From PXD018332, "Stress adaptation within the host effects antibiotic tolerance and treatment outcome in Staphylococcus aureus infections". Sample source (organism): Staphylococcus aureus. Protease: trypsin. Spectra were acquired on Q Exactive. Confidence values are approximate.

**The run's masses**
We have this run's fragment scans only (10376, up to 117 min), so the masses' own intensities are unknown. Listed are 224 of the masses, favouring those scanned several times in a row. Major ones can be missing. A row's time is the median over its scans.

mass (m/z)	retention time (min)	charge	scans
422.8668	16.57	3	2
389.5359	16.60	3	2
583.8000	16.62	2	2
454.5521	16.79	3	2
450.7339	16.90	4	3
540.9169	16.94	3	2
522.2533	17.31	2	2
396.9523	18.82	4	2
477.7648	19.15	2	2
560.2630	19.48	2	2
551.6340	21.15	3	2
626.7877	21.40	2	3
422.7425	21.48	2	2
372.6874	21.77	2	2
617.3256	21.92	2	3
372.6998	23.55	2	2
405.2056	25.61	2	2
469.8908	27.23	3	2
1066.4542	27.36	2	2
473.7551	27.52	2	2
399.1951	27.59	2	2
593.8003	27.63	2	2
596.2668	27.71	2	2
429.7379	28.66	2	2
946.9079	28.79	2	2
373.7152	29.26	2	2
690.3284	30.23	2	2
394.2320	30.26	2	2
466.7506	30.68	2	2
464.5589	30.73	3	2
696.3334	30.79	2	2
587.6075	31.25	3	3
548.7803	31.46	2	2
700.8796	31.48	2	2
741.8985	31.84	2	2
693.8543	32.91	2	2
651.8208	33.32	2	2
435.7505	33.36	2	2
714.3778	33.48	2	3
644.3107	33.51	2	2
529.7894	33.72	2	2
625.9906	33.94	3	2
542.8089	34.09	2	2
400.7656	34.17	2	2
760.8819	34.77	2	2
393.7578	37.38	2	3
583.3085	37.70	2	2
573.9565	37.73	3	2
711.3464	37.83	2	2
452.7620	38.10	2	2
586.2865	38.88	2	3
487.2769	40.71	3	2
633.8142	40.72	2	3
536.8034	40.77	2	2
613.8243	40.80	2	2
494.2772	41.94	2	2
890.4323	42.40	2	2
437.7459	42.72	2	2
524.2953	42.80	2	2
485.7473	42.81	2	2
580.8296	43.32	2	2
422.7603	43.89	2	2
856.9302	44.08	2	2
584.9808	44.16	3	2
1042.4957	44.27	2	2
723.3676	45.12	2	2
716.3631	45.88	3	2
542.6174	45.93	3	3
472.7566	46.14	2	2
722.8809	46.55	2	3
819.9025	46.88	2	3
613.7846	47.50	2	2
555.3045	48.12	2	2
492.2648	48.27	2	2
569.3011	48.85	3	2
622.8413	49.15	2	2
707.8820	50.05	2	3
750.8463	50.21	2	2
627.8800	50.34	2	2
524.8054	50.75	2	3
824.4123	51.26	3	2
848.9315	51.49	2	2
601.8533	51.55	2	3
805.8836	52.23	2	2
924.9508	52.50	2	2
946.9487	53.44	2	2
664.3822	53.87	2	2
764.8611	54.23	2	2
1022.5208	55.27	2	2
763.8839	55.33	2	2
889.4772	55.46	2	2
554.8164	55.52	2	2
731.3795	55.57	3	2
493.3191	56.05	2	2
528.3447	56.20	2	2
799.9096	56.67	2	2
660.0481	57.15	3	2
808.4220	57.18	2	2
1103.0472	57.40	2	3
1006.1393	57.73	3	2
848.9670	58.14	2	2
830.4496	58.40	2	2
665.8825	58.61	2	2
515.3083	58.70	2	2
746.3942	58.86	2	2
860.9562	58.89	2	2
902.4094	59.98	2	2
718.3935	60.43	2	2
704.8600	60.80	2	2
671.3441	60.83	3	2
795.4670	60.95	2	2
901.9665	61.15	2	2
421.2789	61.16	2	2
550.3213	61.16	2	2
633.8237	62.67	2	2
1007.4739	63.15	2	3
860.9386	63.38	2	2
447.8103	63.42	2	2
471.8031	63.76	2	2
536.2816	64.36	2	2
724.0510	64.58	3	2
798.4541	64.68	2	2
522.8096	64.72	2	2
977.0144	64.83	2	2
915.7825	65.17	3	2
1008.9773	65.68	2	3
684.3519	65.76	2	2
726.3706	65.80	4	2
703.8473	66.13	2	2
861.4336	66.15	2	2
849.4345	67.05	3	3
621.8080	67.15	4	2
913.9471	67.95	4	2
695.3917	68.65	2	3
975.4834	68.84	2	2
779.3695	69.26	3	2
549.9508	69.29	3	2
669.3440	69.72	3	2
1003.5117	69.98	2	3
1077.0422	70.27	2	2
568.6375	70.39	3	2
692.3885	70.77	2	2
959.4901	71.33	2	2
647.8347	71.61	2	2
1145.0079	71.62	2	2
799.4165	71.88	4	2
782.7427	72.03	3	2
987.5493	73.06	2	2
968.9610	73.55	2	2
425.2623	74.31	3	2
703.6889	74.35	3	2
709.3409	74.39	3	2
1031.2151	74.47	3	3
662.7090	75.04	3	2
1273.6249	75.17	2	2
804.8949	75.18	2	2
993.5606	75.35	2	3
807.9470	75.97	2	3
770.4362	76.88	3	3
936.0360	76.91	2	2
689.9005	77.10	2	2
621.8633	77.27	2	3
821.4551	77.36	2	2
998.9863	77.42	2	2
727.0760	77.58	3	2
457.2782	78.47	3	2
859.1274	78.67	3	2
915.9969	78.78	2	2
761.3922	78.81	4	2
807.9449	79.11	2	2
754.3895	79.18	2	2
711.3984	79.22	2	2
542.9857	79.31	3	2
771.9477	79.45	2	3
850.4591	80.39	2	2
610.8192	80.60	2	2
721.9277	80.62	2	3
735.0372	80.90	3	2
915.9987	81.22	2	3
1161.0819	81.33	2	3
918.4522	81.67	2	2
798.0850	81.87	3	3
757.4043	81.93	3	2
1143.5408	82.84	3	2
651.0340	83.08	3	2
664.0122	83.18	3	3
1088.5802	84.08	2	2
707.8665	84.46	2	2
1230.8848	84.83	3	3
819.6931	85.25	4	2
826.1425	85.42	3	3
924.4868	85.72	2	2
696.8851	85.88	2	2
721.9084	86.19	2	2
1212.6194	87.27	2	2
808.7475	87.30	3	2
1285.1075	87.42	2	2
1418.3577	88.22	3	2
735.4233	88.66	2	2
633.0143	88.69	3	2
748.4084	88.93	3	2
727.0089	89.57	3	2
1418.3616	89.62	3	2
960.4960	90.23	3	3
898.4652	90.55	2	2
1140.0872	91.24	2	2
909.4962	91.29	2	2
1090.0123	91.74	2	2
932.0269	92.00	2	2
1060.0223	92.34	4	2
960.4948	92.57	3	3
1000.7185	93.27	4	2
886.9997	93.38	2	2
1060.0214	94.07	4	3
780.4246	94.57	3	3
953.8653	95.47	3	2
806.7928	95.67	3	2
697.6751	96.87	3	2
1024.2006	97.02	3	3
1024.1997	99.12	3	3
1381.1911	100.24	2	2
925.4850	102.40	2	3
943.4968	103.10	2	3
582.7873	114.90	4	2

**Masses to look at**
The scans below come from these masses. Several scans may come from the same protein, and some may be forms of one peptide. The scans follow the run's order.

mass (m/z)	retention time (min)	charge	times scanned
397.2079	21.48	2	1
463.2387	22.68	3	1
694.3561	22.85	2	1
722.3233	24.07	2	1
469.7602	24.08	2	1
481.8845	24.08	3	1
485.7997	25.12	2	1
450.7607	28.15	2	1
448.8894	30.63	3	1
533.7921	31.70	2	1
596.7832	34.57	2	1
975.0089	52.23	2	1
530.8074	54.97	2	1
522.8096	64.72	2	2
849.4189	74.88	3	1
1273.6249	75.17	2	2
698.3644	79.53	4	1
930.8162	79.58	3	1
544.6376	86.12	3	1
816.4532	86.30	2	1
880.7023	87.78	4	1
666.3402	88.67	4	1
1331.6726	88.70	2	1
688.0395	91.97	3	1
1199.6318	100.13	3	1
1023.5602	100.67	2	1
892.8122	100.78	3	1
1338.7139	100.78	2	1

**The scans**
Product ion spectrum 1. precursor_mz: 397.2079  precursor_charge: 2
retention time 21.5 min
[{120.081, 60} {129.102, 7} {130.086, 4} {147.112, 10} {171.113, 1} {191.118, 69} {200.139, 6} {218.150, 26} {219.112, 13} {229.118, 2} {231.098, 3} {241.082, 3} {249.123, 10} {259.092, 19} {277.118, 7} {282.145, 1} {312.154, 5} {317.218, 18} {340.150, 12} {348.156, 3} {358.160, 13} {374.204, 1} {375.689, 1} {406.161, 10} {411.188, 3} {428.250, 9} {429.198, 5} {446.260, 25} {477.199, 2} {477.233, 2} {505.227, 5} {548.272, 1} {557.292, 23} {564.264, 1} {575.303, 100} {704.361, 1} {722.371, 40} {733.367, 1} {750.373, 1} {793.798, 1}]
Best hit: AFEEVAK
Conf.: very high
Other contenders: none
From: Serine hydroxymethyltransferase (glyA, P66803)
Annotation:
120.08: immonium F
129.10: y1-H2O
130.09: y1-NH3
147.11: y1
171.11: VA internal
191.12: a2
200.14: y2-H2O
218.15: y2
219.11: b2
229.12: EV internal
231.10: EE-CO internal
241.08: EE-H2O internal
249.12: FE-CO internal
259.09: EE internal
277.12: FE internal
317.22: y3
340.15: EEV-H2O internal
348.16: b3
358.16: EEV internal
406.16: FEE internal
428.25: y4-H2O
429.20: EEVA internal
446.26: y4
477.20: b4
505.23: FEEV internal
557.29: y5-H2O
575.30: y5
704.36: y6-H2O
722.37: y6

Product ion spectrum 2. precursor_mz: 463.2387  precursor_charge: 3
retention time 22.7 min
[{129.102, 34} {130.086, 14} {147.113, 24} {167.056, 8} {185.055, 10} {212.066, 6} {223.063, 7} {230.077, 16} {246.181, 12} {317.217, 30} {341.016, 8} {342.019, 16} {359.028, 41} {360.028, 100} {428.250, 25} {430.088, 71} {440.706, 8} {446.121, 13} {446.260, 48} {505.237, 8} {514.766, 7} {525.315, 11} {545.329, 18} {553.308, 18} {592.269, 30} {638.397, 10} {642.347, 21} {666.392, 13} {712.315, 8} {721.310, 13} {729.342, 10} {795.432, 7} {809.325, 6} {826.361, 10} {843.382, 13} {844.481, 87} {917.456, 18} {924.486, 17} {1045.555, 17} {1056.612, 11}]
Best hit: DNLKEENVEAVK
Conf.: very high
Other contenders: none
From: Formate--tetrahydrofolate ligase (fhs, Q99TD2)
Annotation:
129.10: y1-H2O
130.09: y1-NH3
147.11: y1
212.07: b2-H2O
230.08: b2
246.18: y2
317.22: y3
428.25: y4-H2O
446.26: y4
514.77: y9-NH3(2+)
545.33: y5
642.35: y6-NH3
712.32: b6-NH3
729.34: b6
826.36: b7-NH3
843.38: b7
917.46: y8
1045.56: y9

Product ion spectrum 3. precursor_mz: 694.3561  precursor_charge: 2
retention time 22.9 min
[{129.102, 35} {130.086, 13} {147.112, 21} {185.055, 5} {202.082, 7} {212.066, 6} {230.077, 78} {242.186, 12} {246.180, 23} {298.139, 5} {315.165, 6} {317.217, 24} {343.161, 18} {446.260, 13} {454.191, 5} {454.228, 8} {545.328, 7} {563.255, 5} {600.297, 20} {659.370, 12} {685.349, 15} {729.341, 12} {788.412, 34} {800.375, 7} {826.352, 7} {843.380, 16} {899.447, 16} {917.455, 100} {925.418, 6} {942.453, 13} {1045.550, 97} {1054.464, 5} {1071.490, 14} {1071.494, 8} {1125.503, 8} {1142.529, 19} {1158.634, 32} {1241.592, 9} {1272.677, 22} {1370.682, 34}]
The same neutral mass as scan 2, in a different charge state and at about the same time. Recurring here: scan 2's b7, y1, y2, y3, y4, y5, y8 and y9.
Best hit: DNLKEENVEAVK
Conf.: very high
Other contenders: none
From: Formate--tetrahydrofolate ligase (fhs, Q99TD2)
Annotation:
129.10: y1-H2O
130.09: y1-NH3
147.11: y1
202.08: a2
212.07: b2-H2O
230.08: b2
242.19: LK internal
246.18: y2
315.17: a3
317.22: y3
343.16: b3
446.26: y4
454.23: b4-NH3
545.33: y5
563.26: b10-NH3(2+)
600.30: b5
659.37: y6
685.35: precursor-H2O(2+)
729.34: b6
788.41: y7
826.35: b7-NH3
843.38: b7
899.45: y8-H2O
917.46: y8
925.42: b8-NH3
942.45: b8
1045.55: y9
1054.46: b9-NH3
1071.49: b9
1125.50: b10-NH3
1142.53: b10
1158.63: y10
1241.59: b11
1272.68: y11

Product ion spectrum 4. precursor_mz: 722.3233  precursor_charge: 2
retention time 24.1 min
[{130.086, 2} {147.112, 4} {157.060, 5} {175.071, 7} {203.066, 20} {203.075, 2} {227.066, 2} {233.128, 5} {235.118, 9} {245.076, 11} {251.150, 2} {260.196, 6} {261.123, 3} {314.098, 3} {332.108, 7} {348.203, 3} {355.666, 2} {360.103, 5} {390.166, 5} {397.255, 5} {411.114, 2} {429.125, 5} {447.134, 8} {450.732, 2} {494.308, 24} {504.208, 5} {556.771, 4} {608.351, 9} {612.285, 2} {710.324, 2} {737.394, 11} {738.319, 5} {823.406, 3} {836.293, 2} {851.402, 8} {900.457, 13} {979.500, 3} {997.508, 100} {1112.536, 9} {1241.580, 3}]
Best hit: SDEDPYENPHIK
Conf.: very high
Other contenders: none
From: Coproheme decarboxylase (chdC, Q99W24)
Annotation:
130.09: y1-NH3
147.11: y1
175.07: a2
203.07: b2
227.07: DE-H2O internal
233.13: PY-CO internal
235.12: PH internal
245.08: DE internal
251.15: HI internal
260.20: y2
261.12: PY internal
314.10: b3-H2O
332.11: b3
348.20: PHI internal
360.10: DED internal
390.17: PYE internal
397.26: y3
429.13: b4-H2O
447.13: b4
450.73: y7(2+)
494.31: y4
504.21: PYEN internal
556.77: y9(2+)
608.35: y5
612.29: y10-H2O(2+)
737.39: y6
738.32: PYENPH internal
836.29: b7
900.46: y7
979.50: y8-H2O
997.51: y8
1112.54: y9
1241.58: y10

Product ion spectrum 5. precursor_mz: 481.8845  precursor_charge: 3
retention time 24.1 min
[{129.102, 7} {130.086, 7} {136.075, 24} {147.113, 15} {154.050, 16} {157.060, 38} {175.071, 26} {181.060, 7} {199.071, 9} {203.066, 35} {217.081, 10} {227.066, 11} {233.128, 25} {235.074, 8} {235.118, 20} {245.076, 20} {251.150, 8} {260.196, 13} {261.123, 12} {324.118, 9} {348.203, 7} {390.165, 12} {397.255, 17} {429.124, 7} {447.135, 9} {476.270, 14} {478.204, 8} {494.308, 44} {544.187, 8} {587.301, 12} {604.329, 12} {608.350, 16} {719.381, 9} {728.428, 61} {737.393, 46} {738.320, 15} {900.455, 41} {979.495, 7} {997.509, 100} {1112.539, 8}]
Same neutral mass as scan 4, in a different charge state and at about the same time. Recurring here: scan 4's y2, y3, y4, y5, y6, y7, y8 and y9.
Best hit: SDEDPYENPHIK
Conf.: very high
Other contenders: none
From: Coproheme decarboxylase (chdC, Q99W24)
Annotation:
129.10: y1-H2O
130.09: y1-NH3
136.08: immonium Y
147.11: y1
175.07: a2
203.07: b2
217.08: DE-CO internal
227.07: DE-H2O internal
233.13: PY-CO internal
235.12: PH internal
245.08: DE internal
251.15: HI internal
260.20: y2
261.12: PY internal
348.20: PHI internal
390.17: PYE internal
397.26: y3
429.12: b4-H2O
447.14: b4
478.20: ENPH internal
494.31: y4
544.19: b5
608.35: y5
719.38: y6-H2O
737.39: y6
738.32: PYENPH internal
900.46: y7
979.50: y8-H2O
997.51: y8
1112.54: y9

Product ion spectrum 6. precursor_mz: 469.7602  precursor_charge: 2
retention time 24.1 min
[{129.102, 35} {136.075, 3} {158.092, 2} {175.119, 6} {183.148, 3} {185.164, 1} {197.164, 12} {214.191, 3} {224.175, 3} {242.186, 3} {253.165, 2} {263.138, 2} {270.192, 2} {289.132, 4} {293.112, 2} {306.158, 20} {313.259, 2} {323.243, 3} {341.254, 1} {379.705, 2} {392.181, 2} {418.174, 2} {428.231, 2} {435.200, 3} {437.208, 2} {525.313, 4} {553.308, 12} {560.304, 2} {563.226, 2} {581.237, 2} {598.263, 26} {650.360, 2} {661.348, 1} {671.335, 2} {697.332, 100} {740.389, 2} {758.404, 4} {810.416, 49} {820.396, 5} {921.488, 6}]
Best hit: KIVYEMR
Conf.: very high
Other contenders: none
From: Coproheme decarboxylase (chdC, Q99W24)
Annotation:
136.08: immonium Y
158.09: y1-NH3
175.12: y1
214.19: a2
224.18: b2-H2O
242.19: b2
263.14: VY internal
289.13: y2-NH3
293.11: YE internal
306.16: y2
313.26: a3
323.24: b3-H2O
341.25: b3
392.18: VYE internal
418.17: y3-NH3
435.20: y3
581.24: y4-NH3
598.26: y4
697.33: y5
810.42: y6

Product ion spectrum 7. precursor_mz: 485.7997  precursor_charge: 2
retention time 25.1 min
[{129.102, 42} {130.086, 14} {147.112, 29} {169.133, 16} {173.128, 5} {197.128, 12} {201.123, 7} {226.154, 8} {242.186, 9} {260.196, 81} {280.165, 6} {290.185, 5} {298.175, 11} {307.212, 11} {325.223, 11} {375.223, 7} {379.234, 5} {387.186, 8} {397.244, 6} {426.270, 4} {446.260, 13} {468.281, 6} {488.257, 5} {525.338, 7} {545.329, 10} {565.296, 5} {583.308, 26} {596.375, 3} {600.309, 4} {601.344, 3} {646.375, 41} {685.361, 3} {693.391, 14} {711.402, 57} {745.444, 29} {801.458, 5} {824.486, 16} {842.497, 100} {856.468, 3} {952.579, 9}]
Best hit: KPVTVADLK
Conf.: very high
Other contenders: none
From: Formate--tetrahydrofolate ligase (fhs, Q99TD2)
Annotation:
129.10: y1-H2O
130.09: y1-NH3
147.11: y1
169.13: PV-CO internal
173.13: VT-CO internal
197.13: PV internal
201.12: VT internal
226.15: b2
242.19: y2-H2O
260.20: y2
280.17: PVT-H2O internal
298.18: PVT internal
307.21: b3-H2O
325.22: b3
375.22: y3
387.19: TVAD internal
397.24: PVTV internal
426.27: b4
446.26: y4
468.28: PVTVA internal
525.34: b5
545.33: y5
583.31: PVTVAD internal
596.38: b6
646.38: y6
693.39: b7-H2O
711.40: b7
745.44: y7
824.49: b8
842.50: y8

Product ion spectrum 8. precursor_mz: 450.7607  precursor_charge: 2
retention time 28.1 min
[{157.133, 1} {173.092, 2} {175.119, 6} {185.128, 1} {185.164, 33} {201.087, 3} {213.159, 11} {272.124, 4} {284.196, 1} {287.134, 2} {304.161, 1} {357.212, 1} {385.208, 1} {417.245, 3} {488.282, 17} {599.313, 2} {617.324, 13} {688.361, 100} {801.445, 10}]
Best hit: VIAEAIER
Conf.: very high
Other contenders: none
From: Serine hydroxymethyltransferase (glyA, P66803)
Annotation:
157.13: IA-CO internal
173.09: AE-CO internal
175.12: y1
185.13: IA internal
185.16: a2
201.09: AE internal
213.16: b2
272.12: AEA internal
284.20: b3
287.13: y2-NH3
304.16: y2
385.21: IAEA internal
417.25: y3
488.28: y4
599.31: y5-H2O
617.32: y5
688.36: y6
801.45: y7

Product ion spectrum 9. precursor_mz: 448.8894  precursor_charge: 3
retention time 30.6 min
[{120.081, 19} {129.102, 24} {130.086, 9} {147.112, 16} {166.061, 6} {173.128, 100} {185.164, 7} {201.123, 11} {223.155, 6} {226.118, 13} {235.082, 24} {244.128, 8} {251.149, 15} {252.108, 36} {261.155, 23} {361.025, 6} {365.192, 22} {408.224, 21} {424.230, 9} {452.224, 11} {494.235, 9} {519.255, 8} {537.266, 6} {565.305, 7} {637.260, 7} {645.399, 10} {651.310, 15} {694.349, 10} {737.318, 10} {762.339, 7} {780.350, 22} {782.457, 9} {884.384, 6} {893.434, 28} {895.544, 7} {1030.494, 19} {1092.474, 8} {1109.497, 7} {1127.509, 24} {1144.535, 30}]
Best hit: SLNHIENEFNK
Conf.: very high
Other contenders: none
From: Coproheme decarboxylase (chdC, Q99W24)
Annotation:
120.08: immonium F
129.10: y1-H2O
130.09: y1-NH3
147.11: y1
173.13: a2
201.12: b2
223.16: HI-CO internal
244.13: y2-NH3
251.15: HI internal
252.11: NH internal
261.16: y2
365.19: LNH internal
408.22: y3
424.23: a4
452.22: b4
494.24: NHIE internal
519.26: y4-H2O
537.27: y4
565.31: b5
651.31: y5
694.35: b6
762.34: y6-H2O
780.35: y6
893.43: y7
1030.49: y8
1127.51: y9-NH3
1144.54: y9

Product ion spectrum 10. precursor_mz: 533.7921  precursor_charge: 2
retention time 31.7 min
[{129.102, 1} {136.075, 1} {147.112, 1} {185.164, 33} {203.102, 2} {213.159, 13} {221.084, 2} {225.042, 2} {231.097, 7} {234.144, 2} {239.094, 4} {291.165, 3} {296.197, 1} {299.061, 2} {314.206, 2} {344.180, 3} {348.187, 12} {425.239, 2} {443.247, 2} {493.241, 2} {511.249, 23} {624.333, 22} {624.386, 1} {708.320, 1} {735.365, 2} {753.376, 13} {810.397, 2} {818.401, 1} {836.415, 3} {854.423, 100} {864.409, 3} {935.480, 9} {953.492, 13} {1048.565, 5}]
Best hit: IVTEIYGGSK
Conf.: very high
Other contenders: none
From: Formate--tetrahydrofolate ligase (fhs, Q99TD2)
Annotation:
129.10: y1-H2O
136.08: immonium Y
147.11: y1
185.16: a2
203.10: TE-CO internal
213.16: b2
231.10: TE internal
234.14: y2
291.17: y3
296.20: b3-H2O
314.21: b3
344.18: TEI internal
348.19: y4
425.24: b4-H2O
443.25: b4
493.24: y5-H2O
511.25: y5
624.33: y6
735.37: y7-H2O
753.38: y7
836.42: y8-H2O
854.42: y8
935.48: y9-H2O
953.49: y9

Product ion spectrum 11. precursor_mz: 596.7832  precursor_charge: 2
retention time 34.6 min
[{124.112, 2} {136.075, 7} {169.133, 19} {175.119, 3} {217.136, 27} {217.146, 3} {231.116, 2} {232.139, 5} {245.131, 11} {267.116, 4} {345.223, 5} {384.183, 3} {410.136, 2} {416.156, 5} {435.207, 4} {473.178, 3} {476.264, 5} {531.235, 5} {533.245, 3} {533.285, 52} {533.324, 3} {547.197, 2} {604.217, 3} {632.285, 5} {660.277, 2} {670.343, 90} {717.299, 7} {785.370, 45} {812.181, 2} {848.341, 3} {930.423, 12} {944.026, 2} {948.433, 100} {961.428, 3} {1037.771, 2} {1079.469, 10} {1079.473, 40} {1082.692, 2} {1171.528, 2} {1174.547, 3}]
Best hit: LMYDHGMIGR
Conf.: very high
Other contenders: none
From: Coproheme decarboxylase (chdC, Q99W24)
Annotation:
136.08: immonium Y
175.12: y1
217.14: a2
232.14: y2
245.13: b2
345.22: y3
384.18: y7-H2O(2+)
410.14: MYD internal
416.16: YDH internal
473.18: YDHG internal
476.26: y4
531.24: y9-H2O(2+)
533.29: y5
547.20: MYDH internal
632.29: a5
660.28: b5
670.34: y6
717.30: b6
785.37: y7
848.34: b7
930.42: y8-H2O
948.43: y8
961.43: b8
1079.47: y9

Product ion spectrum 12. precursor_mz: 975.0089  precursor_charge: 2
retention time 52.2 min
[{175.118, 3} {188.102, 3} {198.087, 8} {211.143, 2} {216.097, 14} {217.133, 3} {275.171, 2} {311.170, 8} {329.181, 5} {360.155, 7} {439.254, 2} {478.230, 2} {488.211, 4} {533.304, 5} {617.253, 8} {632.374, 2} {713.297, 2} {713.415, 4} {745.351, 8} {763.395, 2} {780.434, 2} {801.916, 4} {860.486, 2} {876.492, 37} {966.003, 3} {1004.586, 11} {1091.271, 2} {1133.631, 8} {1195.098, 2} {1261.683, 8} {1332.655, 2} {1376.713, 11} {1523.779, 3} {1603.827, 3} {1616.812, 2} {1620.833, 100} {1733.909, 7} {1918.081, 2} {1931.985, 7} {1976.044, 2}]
Best hit: NTIPFDQEKPFVTSGIR
Conf.: very high
Other contenders: none
From: Serine hydroxymethyltransferase (glyA, P66803)
Annotation:
175.12: y1
188.10: a2
198.09: b2-H2O
211.14: IP internal
216.10: b2
311.17: b3-H2O
329.18: b3
360.16: PFD internal
488.21: PFDQ internal
533.30: y5
617.25: PFDQE internal
632.37: y6
745.35: PFDQEK internal
801.92: y14-H2O(2+)
876.49: y8
966.00: precursor-H2O(2+)
1004.59: y9
1133.63: y10
1261.68: y11
1376.71: y12
1523.78: y13
1620.83: y14
1733.91: y15

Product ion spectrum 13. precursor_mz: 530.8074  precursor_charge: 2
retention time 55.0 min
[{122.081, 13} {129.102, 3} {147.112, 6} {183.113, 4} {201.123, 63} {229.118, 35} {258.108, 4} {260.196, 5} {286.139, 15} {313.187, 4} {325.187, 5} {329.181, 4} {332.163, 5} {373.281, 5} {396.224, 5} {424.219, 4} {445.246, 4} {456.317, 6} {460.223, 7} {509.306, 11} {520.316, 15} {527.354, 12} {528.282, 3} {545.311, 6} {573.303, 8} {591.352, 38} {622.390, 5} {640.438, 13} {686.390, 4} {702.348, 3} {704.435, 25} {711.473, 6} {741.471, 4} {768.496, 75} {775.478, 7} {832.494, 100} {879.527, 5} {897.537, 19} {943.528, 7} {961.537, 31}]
Best hit: VEGALAM[Oxidation]ILK
Conf.: very high
Other contenders: none
From: Formate--tetrahydrofolate ligase (fhs, Q99TD2) (or a close relative)
Annotation:
129.10: y1-H2O
147.11: y1
201.12: a2
229.12: b2
258.11: EGA internal
260.20: y2
286.14: b3
313.19: GALA internal
332.16: LAM[Oxidation] internal
373.28: y3
445.25: LAM[Oxidation]I internal
456.32: y4-CH4SO
520.32: y4
527.35: y5-CH4SO
591.35: y5
640.44: y6-CH4SO
704.44: y6
711.47: y7-CH4SO
768.50: y8-CH4SO
775.48: y7
832.49: y8
897.54: y9-CH4SO
943.53: y9-H2O
961.54: y9

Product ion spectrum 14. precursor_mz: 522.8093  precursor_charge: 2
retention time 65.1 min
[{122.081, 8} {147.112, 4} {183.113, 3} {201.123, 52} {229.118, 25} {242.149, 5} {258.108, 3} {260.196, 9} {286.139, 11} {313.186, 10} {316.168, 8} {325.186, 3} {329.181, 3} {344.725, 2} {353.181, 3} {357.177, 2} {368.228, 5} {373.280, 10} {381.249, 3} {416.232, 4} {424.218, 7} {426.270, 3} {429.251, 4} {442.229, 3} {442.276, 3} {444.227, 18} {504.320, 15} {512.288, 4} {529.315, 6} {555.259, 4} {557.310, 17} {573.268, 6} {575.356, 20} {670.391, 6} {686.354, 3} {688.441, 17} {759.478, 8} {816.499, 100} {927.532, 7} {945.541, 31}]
Against scan 13, this peptide measures about 16.00 Da lighter. Recurring here: that scan's b2, b3, y1, y2 and y3. Moved by the same mass: scan 13's y4 to 504.32, y5 to 575.36, y6 to 688.44, y7 to 759.48, y8 to 816.50.
Best hit: VEGALAMILK
Conf.: very high
Other contenders: none
From: Formate--tetrahydrofolate ligase (fhs, Q99TD2) (or a close relative)
Annotation:
147.11: y1
201.12: a2
229.12: b2
242.15: GAL internal
258.11: EGA internal
260.20: y2
286.14: b3
313.19: GALA internal
316.17: LAM internal
329.18: a4
344.73: y6(2+)
357.18: b4
373.28: y3
429.25: LAMI internal
504.32: y4
575.36: y5
688.44: y6
759.48: y7
816.50: y8
927.53: y9-H2O
945.54: y9

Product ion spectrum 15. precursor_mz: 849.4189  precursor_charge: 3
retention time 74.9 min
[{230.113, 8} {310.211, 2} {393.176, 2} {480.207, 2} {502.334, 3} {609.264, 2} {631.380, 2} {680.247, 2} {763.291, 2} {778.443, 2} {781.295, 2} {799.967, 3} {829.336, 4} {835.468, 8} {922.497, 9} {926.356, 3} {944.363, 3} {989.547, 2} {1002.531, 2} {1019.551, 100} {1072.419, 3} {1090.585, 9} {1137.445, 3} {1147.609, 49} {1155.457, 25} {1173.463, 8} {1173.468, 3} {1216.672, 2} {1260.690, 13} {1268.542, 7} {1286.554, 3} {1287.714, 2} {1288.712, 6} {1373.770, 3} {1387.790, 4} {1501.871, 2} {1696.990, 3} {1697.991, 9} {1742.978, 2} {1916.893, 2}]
Best hit: TQYSFSDDQTLLGAPSGFEITIR
Conf.: very high
Other contenders: none
From: Formate--tetrahydrofolate ligase (fhs, Q99TD2)
Annotation:
230.11: b2
393.18: b3
480.21: b4
502.33: y4
609.26: b5-H2O
631.38: y5
778.44: y6
829.34: b7
835.47: y7
922.50: y8
926.36: b8-H2O
944.36: b8
1002.53: y9-NH3
1019.55: y9
1072.42: b9
1090.59: y10
1147.61: y11
1155.46: b10-H2O
1173.47: b10
1260.69: y12
1268.54: b11-H2O
1286.55: b11
1373.77: y13
Further peaks fit a co-eluting peptide: VPIVANLETLDVTALK, charge 2, m/z 848.50; its peaks: b3 310.21, y9 989.55, y11 1216.67, y12 1287.71

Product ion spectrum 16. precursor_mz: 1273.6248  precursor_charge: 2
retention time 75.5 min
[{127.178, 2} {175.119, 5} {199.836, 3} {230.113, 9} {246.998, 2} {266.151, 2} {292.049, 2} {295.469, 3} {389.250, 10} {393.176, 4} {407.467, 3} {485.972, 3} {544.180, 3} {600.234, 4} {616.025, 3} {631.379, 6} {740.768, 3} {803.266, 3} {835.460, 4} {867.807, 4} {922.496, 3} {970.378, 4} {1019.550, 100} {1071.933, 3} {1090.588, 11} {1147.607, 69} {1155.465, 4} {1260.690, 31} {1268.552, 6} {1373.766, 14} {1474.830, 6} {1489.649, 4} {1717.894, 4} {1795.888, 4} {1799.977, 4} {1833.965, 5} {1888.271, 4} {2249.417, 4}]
Same neutral mass as scan 15, at another charge. Recurring here: scan 15's y5, y7, y8, y9, y10, y11, y12 and y13.
Best hit: TQYSFSDDQTLLGAPSGFEITIR
Conf.: very high
Other contenders: none
From: Formate--tetrahydrofolate ligase (fhs, Q99TD2)
Annotation:
175.12: y1
230.11: b2
389.25: y3
393.18: b3
631.38: y5
835.46: y7
922.50: y8
1019.55: y9
1090.59: y10
1147.61: y11
1155.47: b10-H2O
1260.69: y12
1373.77: y13
1474.83: y14
1717.89: y16

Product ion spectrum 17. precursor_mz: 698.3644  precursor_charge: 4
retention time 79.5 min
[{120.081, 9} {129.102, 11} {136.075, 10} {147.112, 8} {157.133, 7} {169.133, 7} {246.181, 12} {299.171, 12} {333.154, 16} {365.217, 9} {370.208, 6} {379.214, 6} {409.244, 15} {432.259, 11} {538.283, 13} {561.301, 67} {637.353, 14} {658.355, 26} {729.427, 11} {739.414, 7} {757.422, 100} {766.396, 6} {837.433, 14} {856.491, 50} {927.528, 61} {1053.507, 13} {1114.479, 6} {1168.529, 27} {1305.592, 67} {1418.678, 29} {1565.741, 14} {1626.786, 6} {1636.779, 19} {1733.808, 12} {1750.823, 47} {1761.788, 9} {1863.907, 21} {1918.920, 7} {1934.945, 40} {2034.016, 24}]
Best hit: KFGVEPVVAINAFIHDTDAEVEYVK
Conf.: very high
Other contenders: none
From: Formate--tetrahydrofolate ligase (fhs, Q99TD2)
Annotation:
120.08: immonium F
129.10: y1-H2O
136.08: immonium Y
147.11: y1
246.18: y2
299.17: AIN internal
333.15: NAF internal
370.21: b7-H2O(2+)
379.21: b7(2+)
409.24: y3
432.26: b4
538.28: y4
561.30: b5
637.35: y5
658.36: b6
729.43: a7
739.41: b7-H2O
757.42: b7
766.40: y6
837.43: y7
856.49: b8
927.53: b9
1053.51: y9
1168.53: y10
1305.59: y11
1418.68: y12
1565.74: y13
1636.78: y14
1733.81: y15-NH3
1750.82: y15
1863.91: y16
1934.95: y17
2034.02: y18

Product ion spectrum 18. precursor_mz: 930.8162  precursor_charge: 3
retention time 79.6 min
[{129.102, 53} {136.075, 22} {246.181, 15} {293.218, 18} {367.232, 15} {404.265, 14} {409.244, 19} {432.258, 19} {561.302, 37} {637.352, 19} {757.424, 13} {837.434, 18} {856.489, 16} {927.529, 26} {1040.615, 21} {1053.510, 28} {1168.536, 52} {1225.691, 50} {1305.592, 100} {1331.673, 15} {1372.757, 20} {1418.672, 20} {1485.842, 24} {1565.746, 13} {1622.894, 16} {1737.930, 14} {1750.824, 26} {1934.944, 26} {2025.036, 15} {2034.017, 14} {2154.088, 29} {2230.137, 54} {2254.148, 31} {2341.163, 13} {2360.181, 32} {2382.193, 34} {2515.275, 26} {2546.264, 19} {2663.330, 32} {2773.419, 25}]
The same neutral mass as scan 17, at another charge and at about the same time. Shared peaks include scan 17's y9, y10, y11, y12, y13, y15, y17 and y18.
Best hit: KFGVEPVVAINAFIHDTDAEVEYVK
Conf.: very high
Other contenders: none
From: Formate--tetrahydrofolate ligase (fhs, Q99TD2)
Annotation:
129.10: y1-H2O
136.08: immonium Y
246.18: y2
367.23: PVVA internal
404.27: a4
409.24: y3
432.26: b4
561.30: b5
637.35: y5
757.42: b7
837.43: y7
856.49: b8
927.53: b9
1040.62: b10
1053.51: y9
1168.54: y10
1225.69: b12
1305.59: y11
1331.67: y24(2+)
1372.76: b13
1418.67: y12
1485.84: b14
1565.75: y13
1622.89: b15
1737.93: b16
1750.82: y15
1934.94: y17
2025.04: b19
2034.02: y18
2154.09: b20
2230.14: y20
2341.16: y21-H2O
2382.19: b22
2515.28: y23

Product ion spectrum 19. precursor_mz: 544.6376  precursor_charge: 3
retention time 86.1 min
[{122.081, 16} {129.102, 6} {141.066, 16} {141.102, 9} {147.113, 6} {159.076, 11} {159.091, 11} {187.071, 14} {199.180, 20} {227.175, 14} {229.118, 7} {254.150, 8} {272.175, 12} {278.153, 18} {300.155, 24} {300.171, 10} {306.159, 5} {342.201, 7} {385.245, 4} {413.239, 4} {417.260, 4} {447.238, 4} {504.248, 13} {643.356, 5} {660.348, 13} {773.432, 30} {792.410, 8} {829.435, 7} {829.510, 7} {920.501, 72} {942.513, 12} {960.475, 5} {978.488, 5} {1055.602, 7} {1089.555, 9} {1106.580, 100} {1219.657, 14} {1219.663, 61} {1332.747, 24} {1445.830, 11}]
Best hit: ADLLLWFLRPEMK
Conf.: very high
Other contenders: none
From: Coproheme decarboxylase (chdC, Q99W24)
Annotation:
129.10: y1-H2O
147.11: y1
159.08: a2
159.09: immonium W
187.07: b2
199.18: LL-CO internal
227.18: LL internal
229.12: DL internal
272.18: LW-CO internal
278.15: y2
300.16: b3
300.17: LW internal
342.20: DLL internal
385.25: a4
413.24: b4
417.26: FLR internal
447.24: LWF internal
504.25: y4
660.35: y5
773.43: y6
920.50: y7
1089.56: y8-NH3
1106.58: y8
1219.66: y9
1332.75: y10
1445.83: y11

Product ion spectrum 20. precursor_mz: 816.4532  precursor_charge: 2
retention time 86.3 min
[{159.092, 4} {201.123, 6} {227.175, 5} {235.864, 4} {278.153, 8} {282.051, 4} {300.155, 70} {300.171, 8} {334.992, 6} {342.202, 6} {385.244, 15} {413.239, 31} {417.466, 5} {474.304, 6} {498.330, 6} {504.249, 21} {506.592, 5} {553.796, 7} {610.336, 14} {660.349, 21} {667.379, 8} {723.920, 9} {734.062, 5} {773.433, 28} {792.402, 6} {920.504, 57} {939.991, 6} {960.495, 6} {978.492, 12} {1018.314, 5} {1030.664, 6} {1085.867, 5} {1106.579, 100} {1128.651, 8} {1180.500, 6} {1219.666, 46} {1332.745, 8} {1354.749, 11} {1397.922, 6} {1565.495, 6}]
Same neutral mass as scan 19, in a different charge state and at about the same time. Shared peaks include that scan's y2, y4, y5, y6, y7, y8, y9 and y10.
Best hit: ADLLLWFLRPEMK
Conf.: very high
Other contenders: none
From: Coproheme decarboxylase (chdC, Q99W24)
Annotation:
159.09: immonium W
227.18: LL internal
278.15: y2
300.16: b3
300.17: LW internal
342.20: DLL internal
385.24: a4
413.24: b4
504.25: y4
553.80: y8(2+)
610.34: y9(2+)
660.35: y5
773.43: y6
920.50: y7
1106.58: y8
1128.65: b9
1219.67: y9
1332.75: y10
1354.75: b11

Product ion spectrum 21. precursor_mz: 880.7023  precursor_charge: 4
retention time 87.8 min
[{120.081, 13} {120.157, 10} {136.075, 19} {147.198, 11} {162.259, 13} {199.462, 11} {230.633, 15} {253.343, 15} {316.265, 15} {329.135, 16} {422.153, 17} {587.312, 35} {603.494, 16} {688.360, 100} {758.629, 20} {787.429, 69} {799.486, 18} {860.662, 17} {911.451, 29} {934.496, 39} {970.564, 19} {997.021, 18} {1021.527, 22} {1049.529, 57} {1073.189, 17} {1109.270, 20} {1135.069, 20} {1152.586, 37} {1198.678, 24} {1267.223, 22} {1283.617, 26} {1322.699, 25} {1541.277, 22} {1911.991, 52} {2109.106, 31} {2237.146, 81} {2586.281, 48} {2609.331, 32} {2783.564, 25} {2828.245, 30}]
Best hit: LMVDMAHIAGLVAAGLHPNPVEYADFVTTTTHK
Conf.: high
Other contenders: none
From: Serine hydroxymethyltransferase (glyA, P66803)
Annotation:
120.08: immonium F
136.08: immonium Y
587.31: y5
688.36: y6
787.43: y7
911.45: b8
934.50: y8
1049.53: y9
1135.07: y21(2+)
1152.59: b11
1283.62: y11
1322.70: b13
1911.99: b19
2237.15: b22
2586.28: b25
2609.33: y25

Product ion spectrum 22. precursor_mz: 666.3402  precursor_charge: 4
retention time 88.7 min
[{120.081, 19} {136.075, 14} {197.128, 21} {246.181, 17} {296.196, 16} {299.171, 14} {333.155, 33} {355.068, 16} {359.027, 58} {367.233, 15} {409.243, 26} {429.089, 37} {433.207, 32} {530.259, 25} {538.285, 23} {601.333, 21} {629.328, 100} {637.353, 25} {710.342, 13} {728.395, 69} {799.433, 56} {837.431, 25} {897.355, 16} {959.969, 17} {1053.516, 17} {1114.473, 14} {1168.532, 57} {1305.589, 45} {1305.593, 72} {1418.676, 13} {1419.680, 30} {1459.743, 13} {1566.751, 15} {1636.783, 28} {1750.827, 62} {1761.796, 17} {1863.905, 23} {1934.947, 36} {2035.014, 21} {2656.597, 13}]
Compared with scan 18, this peptide measures about 128.10 Da lighter. The peaks in common include that scan's y5, y7, y9, y10, y11, y12, y15 and y17. Moved by the same mass: that scan's b5 to 433.21 (b4 here), b7 to 629.33 (b6 here), b8 to 728.40 (b7 here), b9 to 799.43 (b8 here).
Best hit: FGVEPVVAINAFIHDTDAEVEYVK
Conf.: very high
Other contenders: none
From: Formate--tetrahydrofolate ligase (fhs, Q99TD2)
Annotation:
120.08: immonium F
136.08: immonium Y
197.13: PV internal
246.18: y2
296.20: PVV internal
299.17: AIN internal
333.16: NAF internal
367.23: PVVA internal
409.24: y3
433.21: b4
530.26: b5
538.29: y4
601.33: a6
629.33: b6
637.35: y5
728.40: b7
799.43: b8
837.43: y7
1053.52: y9
1168.53: y10
1305.59: y11
1418.68: y12
1636.78: y14
1750.83: y15
1863.91: y16
1934.95: y17

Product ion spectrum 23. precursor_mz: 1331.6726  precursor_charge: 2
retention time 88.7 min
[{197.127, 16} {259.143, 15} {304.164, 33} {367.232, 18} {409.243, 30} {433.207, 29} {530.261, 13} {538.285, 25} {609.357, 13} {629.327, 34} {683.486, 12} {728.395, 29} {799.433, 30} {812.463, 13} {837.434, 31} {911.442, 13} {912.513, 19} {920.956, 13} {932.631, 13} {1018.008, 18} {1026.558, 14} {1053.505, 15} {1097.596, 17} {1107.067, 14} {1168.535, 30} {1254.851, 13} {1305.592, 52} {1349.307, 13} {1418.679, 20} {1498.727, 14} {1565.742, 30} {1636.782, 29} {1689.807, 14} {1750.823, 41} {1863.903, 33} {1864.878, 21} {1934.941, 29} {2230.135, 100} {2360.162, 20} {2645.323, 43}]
The same neutral mass as scan 22, in a different charge state and at about the same time. Shared peaks include that scan's y9, y10, y11, y12, y14, y15, y16 and y17.
Best hit: FGVEPVVAINAFIHDTDAEVEYVK
Conf.: very high
Other contenders: none
From: Formate--tetrahydrofolate ligase (fhs, Q99TD2)
Annotation:
197.13: PV internal
304.16: b3
367.23: PVVA internal
409.24: y3
433.21: b4
530.26: b5
538.29: y4
629.33: b6
728.40: b7
799.43: b8
837.43: y7
912.51: b9
1026.56: b10
1053.51: y9
1097.60: b11
1107.07: y20-NH3(2+)
1168.54: y10
1305.59: y11
1418.68: y12
1565.74: y13
1636.78: y14
1750.82: y15
1863.90: y16
1934.94: y17
2230.14: y20

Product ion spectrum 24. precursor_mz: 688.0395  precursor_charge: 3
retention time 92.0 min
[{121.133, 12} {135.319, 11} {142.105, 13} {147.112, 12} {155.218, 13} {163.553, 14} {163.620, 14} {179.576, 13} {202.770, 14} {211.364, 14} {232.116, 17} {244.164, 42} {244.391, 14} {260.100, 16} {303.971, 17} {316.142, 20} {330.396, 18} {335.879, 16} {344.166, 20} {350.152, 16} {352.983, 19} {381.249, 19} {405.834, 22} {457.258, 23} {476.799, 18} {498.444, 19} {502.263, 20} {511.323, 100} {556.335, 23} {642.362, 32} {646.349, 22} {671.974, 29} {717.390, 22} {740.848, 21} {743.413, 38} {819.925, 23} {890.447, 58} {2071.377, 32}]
Best hit: TGAGFIVALTGAIM[Oxidation]TMPGLPK
Conf.: high
Other contenders: none
From: Formate--tetrahydrofolate ligase (fhs, Q99TD2)
Annotation:
147.11: y1
244.16: y2
502.26: y9(2+)
511.32: y5
642.36: y6
646.35: b7
717.39: b8
743.41: y7
890.45: y8

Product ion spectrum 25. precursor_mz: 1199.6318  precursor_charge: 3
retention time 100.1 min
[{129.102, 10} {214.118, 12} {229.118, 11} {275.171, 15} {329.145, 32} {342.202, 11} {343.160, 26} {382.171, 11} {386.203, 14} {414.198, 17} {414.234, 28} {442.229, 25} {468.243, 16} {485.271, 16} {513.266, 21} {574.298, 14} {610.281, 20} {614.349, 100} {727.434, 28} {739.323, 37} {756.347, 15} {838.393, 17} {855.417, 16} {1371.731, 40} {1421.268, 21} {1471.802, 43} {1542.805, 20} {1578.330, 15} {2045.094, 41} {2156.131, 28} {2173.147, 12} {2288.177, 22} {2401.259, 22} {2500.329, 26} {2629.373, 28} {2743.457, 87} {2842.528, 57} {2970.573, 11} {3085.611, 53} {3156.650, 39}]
Best hit: GGVDLANEVLEVIDQPNSFKPLYELELPLEQK
Conf.: very high
Other contenders: none
From: Formate--tetrahydrofolate ligase (fhs, Q99TD2)
Annotation:
129.10: y1-H2O
214.12: b3
229.12: DL internal
275.17: y2
329.15: b4
342.20: EVL internal
343.16: NEV internal
386.20: y3-H2O
414.20: DLAN internal
414.23: a5
442.23: b5
468.24: PLEQ internal
485.27: a6
513.27: b6
574.30: PNSFK internal
610.28: b7-NH3
614.35: y5
727.43: y6
739.32: b8-NH3
756.35: b8
838.39: b9-NH3
855.42: b9
1371.73: y23(2+)
1421.27: y24(2+)
1471.80: y12
1542.81: y26(2+)
1578.33: y27(2+)
2045.09: y17
2156.13: y18-NH3
2173.15: y18
2288.18: y19
2401.26: y20
2500.33: y21
2629.37: y22
2970.57: y25

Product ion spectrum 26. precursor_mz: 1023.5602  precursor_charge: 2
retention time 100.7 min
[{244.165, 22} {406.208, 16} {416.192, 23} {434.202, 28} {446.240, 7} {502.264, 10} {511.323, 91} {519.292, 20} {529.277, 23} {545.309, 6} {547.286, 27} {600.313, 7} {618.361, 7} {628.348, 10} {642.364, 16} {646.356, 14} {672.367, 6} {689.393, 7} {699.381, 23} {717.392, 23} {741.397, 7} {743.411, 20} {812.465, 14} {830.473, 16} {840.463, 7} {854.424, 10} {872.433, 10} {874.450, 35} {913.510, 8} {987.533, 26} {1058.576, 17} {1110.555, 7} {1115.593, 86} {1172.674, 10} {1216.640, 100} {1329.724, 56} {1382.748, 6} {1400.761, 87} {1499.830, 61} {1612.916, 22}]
Against scan 24, this peptide measures about 15.99 Da lighter. The peaks in common include that scan's b7, b8, y2, y5, y6 and y7. Shifted by that mass: that scan's y8 to 874.45.
Best hit: TGAGFIVALTGAIMTMPGLPK
Conf.: very high
Other contenders: none
From: Formate--tetrahydrofolate ligase (fhs, Q99TD2)
Annotation:
244.17: y2
406.21: a5
416.19: b5-H2O
434.20: b5
511.32: y5
519.29: a6
529.28: b6-H2O
547.29: b6
600.31: y12-NH3(2+)
618.36: a7
628.35: b7-H2O
642.36: y6
646.36: b7
689.39: a8
699.38: b8-H2O
717.39: b8
743.41: y7
812.47: b9-H2O
830.47: b9
874.45: y8
913.51: b10-H2O
987.53: y9
1058.58: y10
1115.59: y11
1172.67: b13
1216.64: y12
1329.72: y13
1382.75: y14-H2O
1400.76: y14
1499.83: y15
1612.92: y16

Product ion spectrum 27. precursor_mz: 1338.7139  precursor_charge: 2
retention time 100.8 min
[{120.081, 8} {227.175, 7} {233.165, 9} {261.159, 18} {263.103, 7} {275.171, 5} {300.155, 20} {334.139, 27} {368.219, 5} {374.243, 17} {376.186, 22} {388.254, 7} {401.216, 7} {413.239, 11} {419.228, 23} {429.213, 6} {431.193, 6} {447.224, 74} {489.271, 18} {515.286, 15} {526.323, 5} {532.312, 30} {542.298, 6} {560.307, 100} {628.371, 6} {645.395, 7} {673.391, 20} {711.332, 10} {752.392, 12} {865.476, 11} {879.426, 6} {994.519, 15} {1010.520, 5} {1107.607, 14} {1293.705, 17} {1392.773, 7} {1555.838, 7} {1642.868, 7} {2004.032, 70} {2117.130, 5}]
Best hit: IADFLIPTYSYVSVIELSNYLAGK
Conf.: very high
Other contenders: none
From: Coproheme decarboxylase (chdC, Q99W24)
Annotation:
120.08: immonium F
227.18: LI internal
233.17: FL-CO internal
261.16: FL internal
263.10: DF internal
275.17: y3
300.16: b3
334.14: ADF internal
374.24: FLI internal
376.19: DFL internal
388.25: y4
419.23: a4
429.21: b4-H2O
447.22: b4
489.27: DFLI internal
532.31: a5
542.30: b5-H2O
560.31: b5
645.40: a6
673.39: b6
711.33: PTYSYV internal
752.39: y7
865.48: y8
994.52: y9
1107.61: y10
1293.71: y12
1392.77: y13
1555.84: y14
1642.87: y15
2004.03: y18
2117.13: y19

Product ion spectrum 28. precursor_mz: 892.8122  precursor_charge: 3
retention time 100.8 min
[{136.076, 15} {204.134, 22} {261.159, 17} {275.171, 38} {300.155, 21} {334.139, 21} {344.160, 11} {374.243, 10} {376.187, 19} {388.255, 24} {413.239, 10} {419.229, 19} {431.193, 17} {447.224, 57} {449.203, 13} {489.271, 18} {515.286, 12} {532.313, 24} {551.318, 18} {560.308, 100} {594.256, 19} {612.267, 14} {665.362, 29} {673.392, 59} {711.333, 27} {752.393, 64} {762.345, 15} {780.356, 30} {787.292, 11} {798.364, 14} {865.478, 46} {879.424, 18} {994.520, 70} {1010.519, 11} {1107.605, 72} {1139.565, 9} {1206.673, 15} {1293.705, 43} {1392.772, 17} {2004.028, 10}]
Same neutral mass as scan 27, in a different charge state and at about the same time. Recurring here: scan 27's y4, y7, y8, y9, y10, y12, y13 and y18.
Best hit: IADFLIPTYSYVSVIELSNYLAGK
Conf.: very high
Other contenders: none
From: Coproheme decarboxylase (chdC, Q99W24)
Annotation:
136.08: immonium Y
204.13: y2
261.16: FL internal
275.17: y3
300.16: b3
334.14: ADF internal
374.24: FLI internal
376.19: DFL internal
388.26: y4
419.23: a4
447.22: b4
449.20: PTYS internal
489.27: DFLI internal
532.31: a5
551.32: y5
560.31: b5
612.27: PTYSY internal
665.36: y6
673.39: b6
711.33: PTYSYV internal
752.39: y7
865.48: y8
994.52: y9
1107.61: y10
1206.67: y11
1293.71: y12
1392.77: y13
2004.03: y18

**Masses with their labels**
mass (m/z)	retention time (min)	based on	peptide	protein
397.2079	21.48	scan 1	AFEEVAK	glyA
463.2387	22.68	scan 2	DNLKEENVEAVK	fhs
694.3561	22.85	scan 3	DNLKEENVEAVK	fhs
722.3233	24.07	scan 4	SDEDPYENPHIK	chdC
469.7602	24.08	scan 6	KIVYEMR	chdC
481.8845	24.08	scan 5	SDEDPYENPHIK	chdC
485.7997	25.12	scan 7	KPVTVADLK	fhs
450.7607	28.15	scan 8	VIAEAIER	glyA
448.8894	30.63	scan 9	SLNHIENEFNK	chdC
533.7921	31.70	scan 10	IVTEIYGGSK	fhs
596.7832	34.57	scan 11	LMYDHGMIGR	chdC
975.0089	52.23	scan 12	NTIPFDQEKPFVTSGIR	glyA
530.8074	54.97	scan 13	VEGALAM[Oxidation]ILK	fhs (or a close relative)
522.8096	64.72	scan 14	VEGALAMILK	fhs (or a close relative)
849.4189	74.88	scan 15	TQYSFSDDQTLLGAPSGFEITIR	fhs
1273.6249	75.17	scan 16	TQYSFSDDQTLLGAPSGFEITIR	fhs
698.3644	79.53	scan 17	KFGVEPVVAINAFIHDTDAEVEYVK	fhs
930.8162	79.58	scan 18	KFGVEPVVAINAFIHDTDAEVEYVK	fhs
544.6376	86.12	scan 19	ADLLLWFLRPEMK	chdC
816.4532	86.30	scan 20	ADLLLWFLRPEMK	chdC
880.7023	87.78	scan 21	LMVDMAHIAGLVAAGLHPNPVEYADFVTTTTHK	glyA
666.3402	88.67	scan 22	FGVEPVVAINAFIHDTDAEVEYVK	fhs
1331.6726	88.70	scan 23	FGVEPVVAINAFIHDTDAEVEYVK	fhs
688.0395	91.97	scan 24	TGAGFIVALTGAIM[Oxidation]TMPGLPK	fhs
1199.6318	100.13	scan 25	GGVDLANEVLEVIDQPNSFKPLYELELPLEQK	fhs
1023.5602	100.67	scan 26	TGAGFIVALTGAIMTMPGLPK	fhs
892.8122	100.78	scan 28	IADFLIPTYSYVSVIELSNYLAGK	chdC
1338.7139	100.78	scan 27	IADFLIPTYSYVSVIELSNYLAGK	chdC

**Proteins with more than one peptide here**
- Scans 1, 8, 12 and 21: 4 peptides of Serine hydroxymethyltransferase (glyA, P66803). These scans cover residues 10-17, 194-226, 342-358 and 373-379 of its 412 residues.
- Scans 2, 3, 7, 10, 13, 14, 15, 16, 17, 18, 22, 23, 24, 25 and 26: 9 peptides of Formate--tetrahydrofolate ligase (fhs, Q99TD2). These scans cover residues 231-249, 343-354, 369-393, 415-446, 450-459, 488-510 and 516-536 of its 555 residues. 1 of the peptides could also come from a close relative.
- Scans 4, 5, 6, 9, 11, 19, 20, 27 and 28: 6 peptides of Coproheme decarboxylase (chdC, Q99W24). These scans cover residues 68-91, 94-129, 168-177 and 212-218 of its 250 residues.